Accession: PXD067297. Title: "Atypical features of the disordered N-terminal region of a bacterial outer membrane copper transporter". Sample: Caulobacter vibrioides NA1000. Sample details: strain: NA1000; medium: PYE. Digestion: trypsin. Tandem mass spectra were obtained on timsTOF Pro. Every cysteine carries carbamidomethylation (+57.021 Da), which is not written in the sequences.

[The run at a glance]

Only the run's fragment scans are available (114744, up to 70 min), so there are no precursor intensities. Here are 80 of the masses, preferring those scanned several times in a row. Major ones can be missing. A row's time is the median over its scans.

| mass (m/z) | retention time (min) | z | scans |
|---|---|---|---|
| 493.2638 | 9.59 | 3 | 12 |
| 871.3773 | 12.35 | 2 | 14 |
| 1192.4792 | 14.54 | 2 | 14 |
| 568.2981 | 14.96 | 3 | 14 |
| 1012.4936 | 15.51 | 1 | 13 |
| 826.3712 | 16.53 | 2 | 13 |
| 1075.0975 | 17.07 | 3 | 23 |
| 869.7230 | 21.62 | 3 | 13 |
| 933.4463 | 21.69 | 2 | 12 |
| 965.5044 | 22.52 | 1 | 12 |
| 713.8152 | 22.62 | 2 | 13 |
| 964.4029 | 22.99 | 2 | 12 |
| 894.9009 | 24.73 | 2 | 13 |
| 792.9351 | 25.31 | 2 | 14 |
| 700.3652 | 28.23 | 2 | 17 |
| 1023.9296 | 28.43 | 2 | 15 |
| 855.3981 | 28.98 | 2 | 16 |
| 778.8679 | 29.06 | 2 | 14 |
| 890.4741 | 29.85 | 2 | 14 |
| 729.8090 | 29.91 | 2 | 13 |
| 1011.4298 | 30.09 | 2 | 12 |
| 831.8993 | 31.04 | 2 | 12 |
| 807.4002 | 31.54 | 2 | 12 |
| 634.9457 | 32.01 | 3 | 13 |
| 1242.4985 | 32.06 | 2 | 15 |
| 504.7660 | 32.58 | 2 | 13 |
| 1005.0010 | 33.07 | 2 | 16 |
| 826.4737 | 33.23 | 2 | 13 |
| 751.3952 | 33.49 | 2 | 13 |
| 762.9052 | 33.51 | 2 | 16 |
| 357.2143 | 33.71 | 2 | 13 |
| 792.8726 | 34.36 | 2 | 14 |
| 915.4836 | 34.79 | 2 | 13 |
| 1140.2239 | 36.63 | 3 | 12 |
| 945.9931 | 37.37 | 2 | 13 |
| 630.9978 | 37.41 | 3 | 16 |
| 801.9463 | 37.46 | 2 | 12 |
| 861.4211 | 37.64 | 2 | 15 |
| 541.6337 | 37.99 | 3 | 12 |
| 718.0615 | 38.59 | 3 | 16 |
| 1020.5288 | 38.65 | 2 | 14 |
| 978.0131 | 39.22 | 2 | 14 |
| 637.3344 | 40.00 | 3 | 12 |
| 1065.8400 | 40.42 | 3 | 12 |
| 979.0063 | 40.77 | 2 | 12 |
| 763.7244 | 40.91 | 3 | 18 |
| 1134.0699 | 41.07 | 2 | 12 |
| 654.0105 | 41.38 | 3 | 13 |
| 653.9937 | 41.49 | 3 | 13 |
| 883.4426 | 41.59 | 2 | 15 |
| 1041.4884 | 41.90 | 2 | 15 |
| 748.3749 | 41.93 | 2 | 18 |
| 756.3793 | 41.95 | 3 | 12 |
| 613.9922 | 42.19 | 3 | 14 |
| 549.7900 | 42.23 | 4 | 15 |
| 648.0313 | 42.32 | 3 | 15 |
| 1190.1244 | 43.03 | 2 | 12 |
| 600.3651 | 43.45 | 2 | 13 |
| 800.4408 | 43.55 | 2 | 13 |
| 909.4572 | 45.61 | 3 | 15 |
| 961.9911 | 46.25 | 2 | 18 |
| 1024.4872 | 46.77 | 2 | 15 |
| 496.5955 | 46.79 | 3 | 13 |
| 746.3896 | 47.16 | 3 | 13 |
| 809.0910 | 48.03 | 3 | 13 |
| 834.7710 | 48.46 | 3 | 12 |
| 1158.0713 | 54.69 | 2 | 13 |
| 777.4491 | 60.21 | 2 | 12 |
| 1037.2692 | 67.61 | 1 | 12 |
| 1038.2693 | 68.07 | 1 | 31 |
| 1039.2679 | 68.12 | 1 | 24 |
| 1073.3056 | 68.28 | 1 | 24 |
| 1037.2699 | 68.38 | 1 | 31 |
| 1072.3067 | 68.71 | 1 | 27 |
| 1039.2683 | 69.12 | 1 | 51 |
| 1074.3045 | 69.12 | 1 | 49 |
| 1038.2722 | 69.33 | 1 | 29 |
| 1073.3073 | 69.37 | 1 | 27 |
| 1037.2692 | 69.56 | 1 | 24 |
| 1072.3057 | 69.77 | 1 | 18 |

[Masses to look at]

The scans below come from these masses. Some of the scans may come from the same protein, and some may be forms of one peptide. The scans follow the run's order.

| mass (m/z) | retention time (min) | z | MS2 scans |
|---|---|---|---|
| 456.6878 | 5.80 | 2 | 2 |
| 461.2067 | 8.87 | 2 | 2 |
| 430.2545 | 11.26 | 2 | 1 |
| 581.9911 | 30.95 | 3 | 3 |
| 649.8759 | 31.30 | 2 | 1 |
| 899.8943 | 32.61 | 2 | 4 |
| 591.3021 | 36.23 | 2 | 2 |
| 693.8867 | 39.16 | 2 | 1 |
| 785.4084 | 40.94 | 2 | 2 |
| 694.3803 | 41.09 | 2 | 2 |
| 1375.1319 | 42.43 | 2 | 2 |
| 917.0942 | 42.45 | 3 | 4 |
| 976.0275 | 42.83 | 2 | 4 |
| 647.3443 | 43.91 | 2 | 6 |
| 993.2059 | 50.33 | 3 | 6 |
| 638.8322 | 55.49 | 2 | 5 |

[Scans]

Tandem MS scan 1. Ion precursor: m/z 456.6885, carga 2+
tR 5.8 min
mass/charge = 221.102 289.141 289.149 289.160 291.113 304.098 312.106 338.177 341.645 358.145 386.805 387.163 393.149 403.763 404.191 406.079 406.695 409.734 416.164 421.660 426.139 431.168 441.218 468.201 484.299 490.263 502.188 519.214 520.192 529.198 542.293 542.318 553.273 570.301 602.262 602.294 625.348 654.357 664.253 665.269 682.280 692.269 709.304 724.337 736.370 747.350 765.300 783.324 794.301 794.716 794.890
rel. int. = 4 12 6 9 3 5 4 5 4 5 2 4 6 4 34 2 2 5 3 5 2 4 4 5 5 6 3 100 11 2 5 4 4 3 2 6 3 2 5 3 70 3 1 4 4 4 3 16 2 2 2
Labelled peaks:
y2: 289.16
y5^2: 341.65
y3-NH3: 387.16
y3: 404.19
y4-NH3: 502.19
y4: 519.21
y5: 682.28
y6: 783.32
ID: ETYDDNR (99%)
From: TonB-dependent outer membrane receptor (CCNA_01034, A0A0H3C8G9)

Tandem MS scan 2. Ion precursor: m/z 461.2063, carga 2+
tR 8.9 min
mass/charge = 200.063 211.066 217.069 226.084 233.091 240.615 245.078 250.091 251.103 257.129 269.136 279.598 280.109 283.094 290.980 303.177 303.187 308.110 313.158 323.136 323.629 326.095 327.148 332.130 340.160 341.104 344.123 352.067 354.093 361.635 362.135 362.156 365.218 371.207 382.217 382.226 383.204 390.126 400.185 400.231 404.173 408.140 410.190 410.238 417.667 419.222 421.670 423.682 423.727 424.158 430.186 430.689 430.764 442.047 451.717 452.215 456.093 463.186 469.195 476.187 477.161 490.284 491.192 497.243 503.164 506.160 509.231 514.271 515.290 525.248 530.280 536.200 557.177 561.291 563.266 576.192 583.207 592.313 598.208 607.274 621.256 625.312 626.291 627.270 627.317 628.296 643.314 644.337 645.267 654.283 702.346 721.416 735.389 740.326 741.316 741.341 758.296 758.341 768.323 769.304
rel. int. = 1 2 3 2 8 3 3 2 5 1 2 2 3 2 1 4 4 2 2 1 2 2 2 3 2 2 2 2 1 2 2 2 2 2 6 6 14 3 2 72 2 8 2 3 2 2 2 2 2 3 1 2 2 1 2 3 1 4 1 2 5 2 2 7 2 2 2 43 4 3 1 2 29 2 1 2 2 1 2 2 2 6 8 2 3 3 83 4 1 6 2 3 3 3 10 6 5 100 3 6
Labelled peaks:
internal DE: 245.08
a2: 251.10
y2: 303.18
y5-H2O^2: 313.16
internal NPQ: 340.16
y3-H2O: 382.22
y3-NH3: 383.20
b3-H2O: 390.13
y3: 400.23
b3: 408.14
y4-NH3: 497.24
y4: 514.27
y5-NH3: 626.29
y5: 643.31
y6-H2O: 740.33
y6-NH3: 741.32
y6: 758.34
ID: YDENPQR (99%)
From: TonB-dependent outer membrane receptor (CCNA_01034, A0A0H3C8G9)

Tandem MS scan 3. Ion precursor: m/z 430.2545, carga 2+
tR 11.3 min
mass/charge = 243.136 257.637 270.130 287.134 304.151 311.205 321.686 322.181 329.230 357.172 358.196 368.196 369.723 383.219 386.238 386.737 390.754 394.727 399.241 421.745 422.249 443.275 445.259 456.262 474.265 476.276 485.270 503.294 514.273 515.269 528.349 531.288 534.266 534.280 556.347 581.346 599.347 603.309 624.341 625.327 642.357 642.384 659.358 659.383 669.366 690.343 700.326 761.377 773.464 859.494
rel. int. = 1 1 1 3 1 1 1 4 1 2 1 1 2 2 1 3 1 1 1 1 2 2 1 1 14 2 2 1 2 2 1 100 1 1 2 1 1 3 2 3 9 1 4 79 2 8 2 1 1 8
Labelled peaks:
y5-NH3^2: 257.64
y2-NH3: 287.13
b3-H2O: 311.21
y6-NH3^2: 321.69
b4: 386.24
y7^2: 386.74
parent-NH3^2: 421.75
y4-H2O: 456.26
y4: 474.27
a6: 528.35
y5: 531.29
b6: 556.35
y6-NH3: 642.36
y6: 659.38
parent: 859.49
ID: SLKGGLER (99%)
From: TonB-dependent outer membrane receptor (CCNA_01034, A0A0H3C8G9)

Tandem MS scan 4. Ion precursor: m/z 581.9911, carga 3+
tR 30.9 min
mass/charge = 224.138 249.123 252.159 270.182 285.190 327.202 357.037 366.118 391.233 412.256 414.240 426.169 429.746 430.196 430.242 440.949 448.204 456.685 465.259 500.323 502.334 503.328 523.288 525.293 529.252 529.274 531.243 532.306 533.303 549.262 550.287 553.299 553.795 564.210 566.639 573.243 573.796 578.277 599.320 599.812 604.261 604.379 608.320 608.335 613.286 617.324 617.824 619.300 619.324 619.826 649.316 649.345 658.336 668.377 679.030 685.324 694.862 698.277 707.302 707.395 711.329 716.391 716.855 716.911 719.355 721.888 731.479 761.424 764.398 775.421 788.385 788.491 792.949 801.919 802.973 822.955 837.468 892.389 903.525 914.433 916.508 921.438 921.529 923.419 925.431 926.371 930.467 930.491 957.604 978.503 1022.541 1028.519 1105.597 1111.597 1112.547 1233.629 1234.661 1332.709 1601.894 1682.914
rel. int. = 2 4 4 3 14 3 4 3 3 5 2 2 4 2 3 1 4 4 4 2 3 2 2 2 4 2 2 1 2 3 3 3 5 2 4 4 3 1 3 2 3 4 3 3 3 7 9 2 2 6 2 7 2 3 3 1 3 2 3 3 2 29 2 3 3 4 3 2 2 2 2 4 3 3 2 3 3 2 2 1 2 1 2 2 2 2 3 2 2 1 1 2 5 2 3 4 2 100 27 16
Labelled peaks:
internal GLV: 270.18
internal VVQ: 327.20
b5: 412.26
internal VQSD: 430.20
y4: 502.33
y10^2: 553.30
y11-H2O^2: 608.32
y11^2: 617.32
y11^2 iso1: 617.82
y12-NH3^2: 658.34
y13-H2O^2: 707.40
y13^2: 716.39
y6: 731.48
y7: 788.49
y8: 903.53
y10: 1105.60
y11: 1233.63
y12: 1332.71
y15: 1601.89
ID: AAGLVVQSDDGKTITLR (99%)
From: TonB-dependent outer membrane receptor (CCNA_01034, A0A0H3C8G9)

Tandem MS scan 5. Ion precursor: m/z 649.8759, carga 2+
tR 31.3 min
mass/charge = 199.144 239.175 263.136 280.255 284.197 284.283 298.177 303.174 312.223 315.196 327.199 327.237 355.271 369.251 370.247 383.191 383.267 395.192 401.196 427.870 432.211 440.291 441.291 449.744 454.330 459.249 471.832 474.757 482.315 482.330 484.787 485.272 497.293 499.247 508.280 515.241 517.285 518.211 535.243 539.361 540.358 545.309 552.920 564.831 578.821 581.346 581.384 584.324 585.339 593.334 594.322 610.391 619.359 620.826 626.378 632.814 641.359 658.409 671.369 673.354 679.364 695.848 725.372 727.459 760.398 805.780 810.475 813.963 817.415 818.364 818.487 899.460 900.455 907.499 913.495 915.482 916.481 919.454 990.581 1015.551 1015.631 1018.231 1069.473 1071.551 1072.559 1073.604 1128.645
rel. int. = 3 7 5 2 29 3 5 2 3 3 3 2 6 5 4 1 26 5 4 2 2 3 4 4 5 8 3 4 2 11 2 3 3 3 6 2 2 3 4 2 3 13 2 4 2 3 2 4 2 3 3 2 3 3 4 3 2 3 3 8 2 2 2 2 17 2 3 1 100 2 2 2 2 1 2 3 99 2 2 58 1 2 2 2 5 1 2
Labelled peaks:
internal VV: 199.14
b3: 284.20
y3: 303.17
a4: 355.27
internal IVVG: 369.25
b4: 383.27
y9-H2O^2: 449.74
b5: 482.33
y10^2: 508.28
b6: 539.36
y5: 545.31
y11^2: 564.83
b7: 626.38
parent-NH3^2: 641.36
y6: 673.35
y7: 760.40
y8: 817.42
y9-NH3: 899.46
y9: 916.48
y10: 1015.55
y11: 1128.65
ID: AVIVVGSQIEGAR (99%)
From: TonB-dependent outer membrane receptor (CCNA_01034, A0A0H3C8G9)

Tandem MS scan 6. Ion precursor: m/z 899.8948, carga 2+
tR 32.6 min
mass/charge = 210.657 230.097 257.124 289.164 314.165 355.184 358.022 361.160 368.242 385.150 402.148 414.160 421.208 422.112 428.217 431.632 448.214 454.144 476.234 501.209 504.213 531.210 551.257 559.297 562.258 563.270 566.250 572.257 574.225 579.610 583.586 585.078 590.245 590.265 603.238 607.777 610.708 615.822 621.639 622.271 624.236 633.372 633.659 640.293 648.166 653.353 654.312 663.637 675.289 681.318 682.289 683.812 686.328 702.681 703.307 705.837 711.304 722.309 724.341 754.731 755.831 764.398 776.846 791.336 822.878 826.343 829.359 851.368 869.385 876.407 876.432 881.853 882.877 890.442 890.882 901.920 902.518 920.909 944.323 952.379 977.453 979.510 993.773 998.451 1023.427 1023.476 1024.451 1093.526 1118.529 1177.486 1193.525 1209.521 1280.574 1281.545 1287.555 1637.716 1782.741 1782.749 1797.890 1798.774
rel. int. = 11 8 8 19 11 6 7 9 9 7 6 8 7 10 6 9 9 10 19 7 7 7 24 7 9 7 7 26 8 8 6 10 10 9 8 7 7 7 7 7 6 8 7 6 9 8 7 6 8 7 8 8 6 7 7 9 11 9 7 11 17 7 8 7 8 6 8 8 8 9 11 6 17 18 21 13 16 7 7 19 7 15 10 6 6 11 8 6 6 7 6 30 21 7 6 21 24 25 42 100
Labelled peaks:
y2: 289.16
b4: 361.16
b6-H2O: 501.21
y4: 551.26
b7-H2O: 572.26
b7: 590.27
y13-NH3^2: 711.30
b9-H2O: 829.36
parent-H2O^2: 890.88
b12: 1177.49
y10: 1209.52
y11: 1280.57
ID: AAM(+15.99)AGTAWANDTAFDNR (90%)
From: TonB-dependent outer membrane receptor (CCNA_01034, A0A0H3C8G9)

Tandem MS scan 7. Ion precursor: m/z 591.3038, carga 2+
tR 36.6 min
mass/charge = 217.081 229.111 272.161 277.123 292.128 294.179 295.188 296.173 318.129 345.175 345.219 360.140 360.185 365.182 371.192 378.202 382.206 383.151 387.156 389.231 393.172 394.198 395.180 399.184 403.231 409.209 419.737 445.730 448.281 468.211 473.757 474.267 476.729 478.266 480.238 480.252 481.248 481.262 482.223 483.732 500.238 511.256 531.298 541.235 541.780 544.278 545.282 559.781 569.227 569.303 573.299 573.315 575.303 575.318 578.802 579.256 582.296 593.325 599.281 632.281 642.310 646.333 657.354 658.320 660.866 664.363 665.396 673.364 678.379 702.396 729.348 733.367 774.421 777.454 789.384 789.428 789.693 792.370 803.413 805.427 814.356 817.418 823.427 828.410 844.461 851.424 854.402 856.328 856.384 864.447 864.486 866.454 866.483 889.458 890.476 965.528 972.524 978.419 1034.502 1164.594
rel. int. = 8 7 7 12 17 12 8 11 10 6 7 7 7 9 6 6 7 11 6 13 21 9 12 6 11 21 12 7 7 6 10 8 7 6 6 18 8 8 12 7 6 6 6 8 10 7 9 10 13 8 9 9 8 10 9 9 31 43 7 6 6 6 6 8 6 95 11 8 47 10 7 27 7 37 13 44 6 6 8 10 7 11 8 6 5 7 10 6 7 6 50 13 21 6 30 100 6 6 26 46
Labelled peaks:
b2: 217.08
internal SLA: 272.16
y2: 294.18
b3: 318.13
internal ALAD: 371.19
b4-H2O: 387.16
y7^2: 389.23
y3: 409.21
y9-H2O^2: 474.27
y4: 480.25
b5-H2O: 500.24
y5-H2O: 575.32
parent-H2O^2: 582.30
y5: 593.33
y6: 664.36
y7: 777.45
y8: 864.49
y9: 965.53
ID: SETSLALADFK (99%)
From: TonB-dependent outer membrane receptor (CCNA_01034, A0A0H3C8G9)

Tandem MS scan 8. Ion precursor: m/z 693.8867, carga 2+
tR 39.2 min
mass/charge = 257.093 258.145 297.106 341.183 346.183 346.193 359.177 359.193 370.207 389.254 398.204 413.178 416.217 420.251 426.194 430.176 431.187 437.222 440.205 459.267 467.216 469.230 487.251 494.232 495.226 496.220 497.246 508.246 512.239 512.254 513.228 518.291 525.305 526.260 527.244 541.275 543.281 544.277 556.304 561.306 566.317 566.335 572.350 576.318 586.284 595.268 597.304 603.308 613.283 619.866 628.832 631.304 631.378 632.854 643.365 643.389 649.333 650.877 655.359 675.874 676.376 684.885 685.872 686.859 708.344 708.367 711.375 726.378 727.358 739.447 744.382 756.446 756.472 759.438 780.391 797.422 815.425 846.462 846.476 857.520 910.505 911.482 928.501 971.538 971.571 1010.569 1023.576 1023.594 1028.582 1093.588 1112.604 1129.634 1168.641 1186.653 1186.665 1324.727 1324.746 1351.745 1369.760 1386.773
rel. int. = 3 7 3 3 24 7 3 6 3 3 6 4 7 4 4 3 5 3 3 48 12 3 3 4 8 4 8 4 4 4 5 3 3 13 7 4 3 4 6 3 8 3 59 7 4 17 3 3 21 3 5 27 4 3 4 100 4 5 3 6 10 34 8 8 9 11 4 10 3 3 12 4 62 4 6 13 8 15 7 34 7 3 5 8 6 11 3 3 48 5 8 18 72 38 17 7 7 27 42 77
Labelled peaks:
b3: 258.15
b4-H2O: 341.18
y3: 346.18
b4: 359.19
b5-H2O: 398.20
b5: 416.22
y4: 459.27
b6-NH3: 513.23
y5: 572.35
a7: 603.31
b7: 631.30
y6: 643.39
parent-H2O^2: 684.89
b8-H2O: 726.38
b8-NH3: 727.36
y7-NH3: 739.45
b8: 744.38
y7: 756.47
b9-H2O: 797.42
b9: 815.43
y8: 857.52
b10-H2O: 910.51
b10-NH3: 911.48
b10: 928.50
y9: 971.57
y10-H2O: 1010.57
b11-H2O: 1023.58
y10: 1028.58
y11-NH3: 1112.60
y11: 1129.63
y12-H2O: 1168.64
y12: 1186.65
parent: 1386.77
ID: SLGTGNTLALLNGR (99%)
From: TonB-dependent outer membrane receptor (CCNA_01034, A0A0H3C8G9)
Probably mixed in: SDLNLSQIETIR [z=2] - y4 518.29, b5 543.28, y5 631.38, y6 759.44, y7 846.46

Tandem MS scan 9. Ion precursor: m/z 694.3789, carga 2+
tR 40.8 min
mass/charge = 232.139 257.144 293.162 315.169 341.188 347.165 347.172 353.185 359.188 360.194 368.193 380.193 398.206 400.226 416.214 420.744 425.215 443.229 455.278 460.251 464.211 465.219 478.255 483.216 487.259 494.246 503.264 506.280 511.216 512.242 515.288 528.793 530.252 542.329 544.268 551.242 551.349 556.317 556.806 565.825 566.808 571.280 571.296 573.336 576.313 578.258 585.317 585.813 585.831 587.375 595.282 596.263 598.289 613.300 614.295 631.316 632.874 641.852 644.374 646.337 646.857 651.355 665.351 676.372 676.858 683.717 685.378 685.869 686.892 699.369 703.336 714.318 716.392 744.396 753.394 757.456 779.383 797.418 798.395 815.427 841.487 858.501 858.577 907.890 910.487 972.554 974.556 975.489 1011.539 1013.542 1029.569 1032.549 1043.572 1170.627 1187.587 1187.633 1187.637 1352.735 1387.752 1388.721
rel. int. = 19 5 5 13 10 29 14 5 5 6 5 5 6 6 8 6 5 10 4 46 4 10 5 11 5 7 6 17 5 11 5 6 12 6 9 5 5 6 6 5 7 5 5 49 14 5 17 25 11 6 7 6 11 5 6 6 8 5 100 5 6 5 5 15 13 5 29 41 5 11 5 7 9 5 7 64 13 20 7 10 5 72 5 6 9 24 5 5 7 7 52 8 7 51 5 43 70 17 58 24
Against scan 8, this peptide measures about 0.98 Da heavier. The peaks in common include scan 8's b4, b5, b8 and b9. Moved by the same mass: scan 8's y3 to 347.17, y4 to 460.25, y5 to 573.34, y6 to 644.37, y7 to 757.46.
Labelled peaks:
y2: 232.14
b4-H2O: 341.19
y3: 347.17
b4: 359.19
b5-H2O: 398.21
b5: 416.21
y8-H2O^2: 420.74
y4-NH3: 443.23
y4: 460.25
y10-H2O^2: 506.28
b6-H2O: 512.24
y10^2: 515.29
b6: 530.25
y5-NH3: 556.32
y11-H2O^2: 556.81
y5: 573.34
y12-H2O^2: 585.32
y12-NH3^2: 585.81
b7-H2O: 613.30
y13-H2O^2: 641.85
y6: 644.37
parent-H2O^2: 685.38
parent-NH3^2: 685.87
a8: 716.39
b8: 744.40
y7: 757.46
b9-H2O: 797.42
b9-NH3: 798.40
b9: 815.43
y8-NH3: 841.49
y8: 858.50
b10-H2O: 910.49
y9: 972.55
y10: 1029.57
y12-NH3: 1170.63
y12: 1187.64
parent: 1387.75
ID: SLGTGNTLALLN(+0.98)GR (99%)
From: TonB-dependent outer membrane receptor (CCNA_01034, A0A0H3C8G9)

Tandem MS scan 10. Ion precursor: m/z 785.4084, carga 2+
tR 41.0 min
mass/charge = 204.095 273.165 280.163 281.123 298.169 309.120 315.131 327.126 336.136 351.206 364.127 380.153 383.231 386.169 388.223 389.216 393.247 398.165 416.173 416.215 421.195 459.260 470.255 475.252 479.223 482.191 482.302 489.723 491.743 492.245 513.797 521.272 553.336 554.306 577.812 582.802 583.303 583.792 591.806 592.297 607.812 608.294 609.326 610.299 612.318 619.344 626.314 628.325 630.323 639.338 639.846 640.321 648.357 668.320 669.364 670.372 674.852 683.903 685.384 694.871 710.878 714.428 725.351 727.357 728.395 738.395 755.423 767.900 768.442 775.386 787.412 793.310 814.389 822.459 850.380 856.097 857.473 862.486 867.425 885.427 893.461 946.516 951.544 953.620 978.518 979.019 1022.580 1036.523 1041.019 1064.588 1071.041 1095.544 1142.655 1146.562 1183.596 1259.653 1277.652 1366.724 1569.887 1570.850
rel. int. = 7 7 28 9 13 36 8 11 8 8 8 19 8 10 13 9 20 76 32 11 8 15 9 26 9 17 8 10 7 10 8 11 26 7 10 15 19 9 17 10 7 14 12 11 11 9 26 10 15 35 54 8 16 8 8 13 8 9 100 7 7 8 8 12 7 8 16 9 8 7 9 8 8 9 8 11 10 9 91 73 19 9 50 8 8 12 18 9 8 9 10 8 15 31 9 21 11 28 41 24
Labelled peaks:
y2: 204.10
b3-H2O: 327.13
y4: 388.22
b4-H2O: 398.17
b4: 416.17
y5: 475.25
internal PISIAA: 553.34
b6-H2O: 608.29
b6: 626.31
y7: 685.38
b8: 814.39
y9: 857.47
b9-H2O: 867.43
b9: 885.43
b13-H2O: 1277.65
b14: 1366.72
ID: EQSAPLSTAPISIAAN (99%)
From: TonB-dependent outer membrane receptor (CCNA_01034, A0A0H3C8G9)

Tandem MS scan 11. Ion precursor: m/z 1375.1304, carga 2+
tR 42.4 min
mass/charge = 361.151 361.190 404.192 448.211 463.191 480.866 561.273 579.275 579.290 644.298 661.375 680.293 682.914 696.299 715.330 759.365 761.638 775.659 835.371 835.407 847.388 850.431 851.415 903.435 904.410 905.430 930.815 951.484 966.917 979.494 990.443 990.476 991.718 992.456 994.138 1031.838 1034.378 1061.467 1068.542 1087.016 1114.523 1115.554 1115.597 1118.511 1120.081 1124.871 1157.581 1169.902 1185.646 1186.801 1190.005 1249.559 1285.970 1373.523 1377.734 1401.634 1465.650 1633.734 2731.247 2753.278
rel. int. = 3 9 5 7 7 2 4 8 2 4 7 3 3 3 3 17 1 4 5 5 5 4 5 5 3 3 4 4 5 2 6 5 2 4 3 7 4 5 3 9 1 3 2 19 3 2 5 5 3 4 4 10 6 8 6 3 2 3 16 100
Labelled peaks:
b3-H2O: 361.15
y3: 361.19
y4: 448.21
b4-NH3: 463.19
b5-H2O: 561.27
b5: 579.28
y6-H2O: 644.30
y7: 759.37
b8: 850.43
y9: 903.44
b9: 951.48
y10: 990.44
y11: 1061.47
b10: 1114.52
y12: 1118.51
y13: 1249.56
b13: 1401.63
ID: YTNTVTGLTYATDVMGASGSPDVSADR (99%)
From: TonB-dependent outer membrane receptor (CCNA_01034, A0A0H3C8G9)

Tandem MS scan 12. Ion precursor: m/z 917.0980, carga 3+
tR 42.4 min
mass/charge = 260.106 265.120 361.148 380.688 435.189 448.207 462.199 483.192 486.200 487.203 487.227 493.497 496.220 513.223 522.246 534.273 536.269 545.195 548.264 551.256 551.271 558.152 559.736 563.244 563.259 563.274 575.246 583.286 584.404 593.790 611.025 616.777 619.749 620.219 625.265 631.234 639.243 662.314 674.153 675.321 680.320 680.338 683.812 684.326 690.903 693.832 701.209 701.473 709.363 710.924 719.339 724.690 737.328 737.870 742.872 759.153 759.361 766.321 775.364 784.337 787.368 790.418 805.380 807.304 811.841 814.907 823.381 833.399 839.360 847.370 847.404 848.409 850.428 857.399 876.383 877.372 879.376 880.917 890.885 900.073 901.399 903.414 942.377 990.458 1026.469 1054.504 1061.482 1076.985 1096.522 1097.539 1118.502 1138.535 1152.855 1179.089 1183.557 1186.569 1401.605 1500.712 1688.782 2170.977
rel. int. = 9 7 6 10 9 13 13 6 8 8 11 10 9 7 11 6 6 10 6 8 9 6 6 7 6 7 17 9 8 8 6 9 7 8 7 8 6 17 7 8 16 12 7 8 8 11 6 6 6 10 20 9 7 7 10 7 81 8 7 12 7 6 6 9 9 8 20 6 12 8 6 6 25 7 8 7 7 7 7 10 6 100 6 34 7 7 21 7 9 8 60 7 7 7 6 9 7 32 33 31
The same neutral mass as scan 11, in a different charge state and at about the same time. Recurring here: that scan's b8, y4, y7, y9, y10, y11 and y12.
Labelled peaks:
internal MGA: 260.11
b2: 265.12
b3-H2O: 361.15
y4: 448.21
b4-H2O: 462.20
y11-H2O^2: 522.25
y13^2: 625.27
y6: 662.31
b6: 680.32
b7-H2O: 719.34
y7: 759.36
b8-NH3: 833.40
b8: 850.43
y18-H2O^2: 890.89
y9: 903.41
y10: 990.46
y21-H2O^2: 1026.47
y11: 1061.48
y22-H2O^2: 1076.99
b10-H2O: 1096.52
y12: 1118.50
b14: 1500.71
b16: 1688.78
y22: 2170.98
ID: YTNTVTGLTYATDVMGASGSPDVSADR (90%)
From: TonB-dependent outer membrane receptor (CCNA_01034, A0A0H3C8G9)

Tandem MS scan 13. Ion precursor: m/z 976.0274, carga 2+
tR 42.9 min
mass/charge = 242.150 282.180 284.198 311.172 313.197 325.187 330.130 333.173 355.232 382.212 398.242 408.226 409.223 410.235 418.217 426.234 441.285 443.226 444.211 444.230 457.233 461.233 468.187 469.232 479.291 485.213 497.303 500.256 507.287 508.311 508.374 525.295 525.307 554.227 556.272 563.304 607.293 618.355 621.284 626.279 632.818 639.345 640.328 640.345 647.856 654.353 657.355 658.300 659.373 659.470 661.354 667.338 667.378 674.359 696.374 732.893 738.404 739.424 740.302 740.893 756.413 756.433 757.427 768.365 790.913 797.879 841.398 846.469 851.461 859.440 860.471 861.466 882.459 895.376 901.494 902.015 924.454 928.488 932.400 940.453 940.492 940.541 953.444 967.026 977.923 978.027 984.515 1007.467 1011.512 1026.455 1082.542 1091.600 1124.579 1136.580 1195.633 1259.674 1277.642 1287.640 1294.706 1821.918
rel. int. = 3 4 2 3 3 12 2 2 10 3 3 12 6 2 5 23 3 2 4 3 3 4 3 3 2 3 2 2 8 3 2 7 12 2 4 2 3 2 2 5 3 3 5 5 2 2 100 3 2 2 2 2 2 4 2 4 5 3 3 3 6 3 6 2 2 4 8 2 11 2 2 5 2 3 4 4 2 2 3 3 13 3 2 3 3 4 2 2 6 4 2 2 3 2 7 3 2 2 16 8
Labelled peaks:
internal LAP: 282.18
b3: 284.20
internal PVQ: 325.19
y3: 333.17
b4: 355.23
internal PVQT: 426.23
y4-H2O: 443.23
y4-NH3: 444.21
y4: 461.23
y6-H2O: 639.35
y6-NH3: 640.33
y6: 657.36
b8: 738.40
y7: 756.43
parent-H2O^2: 967.03
b11: 1082.54
b12: 1195.63
b13: 1294.71
ID: AVLAPGTQTENLVPVQTVN (90%)
From: TonB-dependent outer membrane receptor (CCNA_01034, A0A0H3C8G9)

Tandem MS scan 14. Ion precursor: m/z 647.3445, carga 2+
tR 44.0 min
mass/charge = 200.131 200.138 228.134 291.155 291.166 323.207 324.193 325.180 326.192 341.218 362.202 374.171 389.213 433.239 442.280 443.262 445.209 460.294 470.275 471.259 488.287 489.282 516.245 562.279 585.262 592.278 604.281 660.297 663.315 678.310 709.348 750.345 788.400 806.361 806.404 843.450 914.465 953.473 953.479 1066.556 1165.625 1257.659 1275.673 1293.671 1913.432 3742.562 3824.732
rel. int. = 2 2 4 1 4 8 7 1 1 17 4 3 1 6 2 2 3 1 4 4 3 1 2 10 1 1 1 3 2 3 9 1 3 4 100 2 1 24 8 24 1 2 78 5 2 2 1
Labelled peaks:
a2: 200.14
b2: 228.13
y3: 291.17
b3-H2O: 323.21
b3-NH3: 324.19
b3: 341.22
y4: 362.20
internal PFE: 374.17
y5: 433.24
internal PFEA: 445.21
a4: 460.29
b4-H2O: 470.28
b4-NH3: 471.26
b4: 488.29
internal PFEAA: 516.25
y6: 562.28
y7: 709.35
y8-H2O: 788.40
y8: 806.40
y9: 953.47
y10: 1066.56
y11: 1165.63
ID: QVLFPFEAASGK (99%)
From: TonB-dependent outer membrane receptor (CCNA_01034, A0A0H3C8G9)

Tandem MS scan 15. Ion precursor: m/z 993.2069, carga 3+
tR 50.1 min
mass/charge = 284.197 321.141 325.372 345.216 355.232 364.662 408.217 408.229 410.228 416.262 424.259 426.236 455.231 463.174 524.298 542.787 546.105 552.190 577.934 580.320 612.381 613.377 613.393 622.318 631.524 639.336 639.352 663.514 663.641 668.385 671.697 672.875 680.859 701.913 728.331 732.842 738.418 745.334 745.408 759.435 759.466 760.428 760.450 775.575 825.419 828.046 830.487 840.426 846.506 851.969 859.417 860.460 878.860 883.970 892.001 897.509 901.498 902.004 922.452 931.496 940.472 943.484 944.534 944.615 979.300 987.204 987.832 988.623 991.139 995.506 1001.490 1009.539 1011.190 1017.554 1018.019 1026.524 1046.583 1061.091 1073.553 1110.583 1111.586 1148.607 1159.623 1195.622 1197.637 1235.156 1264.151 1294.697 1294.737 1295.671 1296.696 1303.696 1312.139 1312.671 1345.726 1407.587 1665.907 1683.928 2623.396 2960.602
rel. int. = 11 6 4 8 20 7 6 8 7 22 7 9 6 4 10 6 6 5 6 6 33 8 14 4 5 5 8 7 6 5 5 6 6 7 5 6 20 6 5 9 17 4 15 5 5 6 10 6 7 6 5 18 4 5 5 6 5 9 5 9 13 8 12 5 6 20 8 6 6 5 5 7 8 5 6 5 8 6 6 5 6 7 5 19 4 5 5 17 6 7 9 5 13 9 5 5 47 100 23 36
Compared with scan 13, the neutral mass is about 1026.56 Da heavier. Recurring here: that scan's b3, b4, b8, b12 and b13. Shifted by that mass: that scan's y6 to 1683.93 (y16 here).
Labelled peaks:
b3: 284.20
b4: 355.23
y4: 416.26
internal NLVP: 424.26
internal PVQT: 426.24
y11^2: 580.32
y6: 612.38
internal PVQTVN: 639.35
b8: 738.42
y7: 759.47
y8: 830.49
y17^2: 892.00
y9: 944.53
parent-H2O^3: 987.20
y20-H2O^2: 1061.09
y21-H2O^2: 1111.59
y11: 1159.62
b12: 1195.62
y23^2: 1235.16
b13: 1294.70
y25-NH3^2: 1303.70
y16-H2O: 1665.91
y16: 1683.93
y25: 2623.40
ID: AVLAPGTQTENLVPVQTVNTNAFPVAGIR (90%)
From: TonB-dependent outer membrane receptor (CCNA_01034, A0A0H3C8G9)

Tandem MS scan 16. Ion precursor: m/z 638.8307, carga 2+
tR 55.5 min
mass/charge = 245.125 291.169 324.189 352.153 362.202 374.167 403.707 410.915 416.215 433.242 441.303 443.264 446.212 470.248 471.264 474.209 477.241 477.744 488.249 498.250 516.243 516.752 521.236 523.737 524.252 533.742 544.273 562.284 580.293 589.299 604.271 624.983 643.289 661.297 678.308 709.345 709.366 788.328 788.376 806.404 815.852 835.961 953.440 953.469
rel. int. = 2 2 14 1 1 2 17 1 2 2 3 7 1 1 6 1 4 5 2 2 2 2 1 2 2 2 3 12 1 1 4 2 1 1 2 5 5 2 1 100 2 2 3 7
Compared with scan 14, the neutral mass is about 17.03 Da lighter. Recurring here: scan 14's y3, y4, y5, y6, y7, y8 and y9. Moved by the same mass: scan 14's b3 to 324.19, b4 to 471.26.
Labelled peaks:
y3: 291.17
b3: 324.19
y4: 362.20
y8^2: 403.71
y5-NH3: 416.22
y5: 433.24
a4: 443.26
b4: 471.26
y9^2: 477.24
y9^2 iso1: 477.74
internal PFEAA: 516.24
y6-H2O: 544.27
y6: 562.28
y7: 709.35
y8: 806.40
y9: 953.47
ID: (-17.03)-QVLFPFEAASGK (99%)
From: TonB-dependent outer membrane receptor (CCNA_01034, A0A0H3C8G9)

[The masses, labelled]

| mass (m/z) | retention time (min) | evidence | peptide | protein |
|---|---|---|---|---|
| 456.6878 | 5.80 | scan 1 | ETYDDNR | TonB-dependent outer membrane receptor (A0A0H3C8G9) |
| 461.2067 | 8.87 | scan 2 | YDENPQR | TonB-dependent outer membrane receptor (A0A0H3C8G9) |
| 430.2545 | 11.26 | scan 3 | SLKGGLER | TonB-dependent outer membrane receptor (A0A0H3C8G9) |
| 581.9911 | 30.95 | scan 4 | AAGLVVQSDDGKTITLR | TonB-dependent outer membrane receptor (A0A0H3C8G9) |
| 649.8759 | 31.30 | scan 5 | AVIVVGSQIEGAR | TonB-dependent outer membrane receptor (A0A0H3C8G9) |
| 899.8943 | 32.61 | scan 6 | AAM(+15.99)AGTAWANDTAFDNR | TonB-dependent outer membrane receptor (A0A0H3C8G9) |
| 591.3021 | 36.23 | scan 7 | SETSLALADFK | TonB-dependent outer membrane receptor (A0A0H3C8G9) |
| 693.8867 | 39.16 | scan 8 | SLGTGNTLALLNGR | TonB-dependent outer membrane receptor (A0A0H3C8G9) |
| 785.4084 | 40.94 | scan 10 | EQSAPLSTAPISIAAN | TonB-dependent outer membrane receptor (A0A0H3C8G9) |
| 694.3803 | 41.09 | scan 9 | SLGTGNTLALLN(+0.98)GR | TonB-dependent outer membrane receptor (A0A0H3C8G9) |
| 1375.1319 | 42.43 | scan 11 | YTNTVTGLTYATDVMGASGSPDVSADR | TonB-dependent outer membrane receptor (A0A0H3C8G9) |
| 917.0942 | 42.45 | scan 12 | YTNTVTGLTYATDVMGASGSPDVSADR | TonB-dependent outer membrane receptor (A0A0H3C8G9) |
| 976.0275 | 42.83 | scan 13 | AVLAPGTQTENLVPVQTVN | TonB-dependent outer membrane receptor (A0A0H3C8G9) |
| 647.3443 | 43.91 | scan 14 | QVLFPFEAASGK | TonB-dependent outer membrane receptor (A0A0H3C8G9) |
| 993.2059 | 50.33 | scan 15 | AVLAPGTQTENLVPVQTVNTNAFPVAGIR | TonB-dependent outer membrane receptor (A0A0H3C8G9) |
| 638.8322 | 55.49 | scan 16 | (-17.03)-QVLFPFEAASGK | TonB-dependent outer membrane receptor (A0A0H3C8G9) |

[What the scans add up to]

- Scans 1, 2, 3, 4, 5, 6, 7, 8, 9, 10, 11, 12, 13, 14, 15 and 16: 13 peptides of TonB-dependent outer membrane receptor (CCNA_01034, A0A0H3C8G9). These scans cover residues 57-68, 89-105, 131-143, 204-217, 219-247, 340-356, 425-439, 471-486, 628-638, 663-669 and 679-705 of its 1094 residues.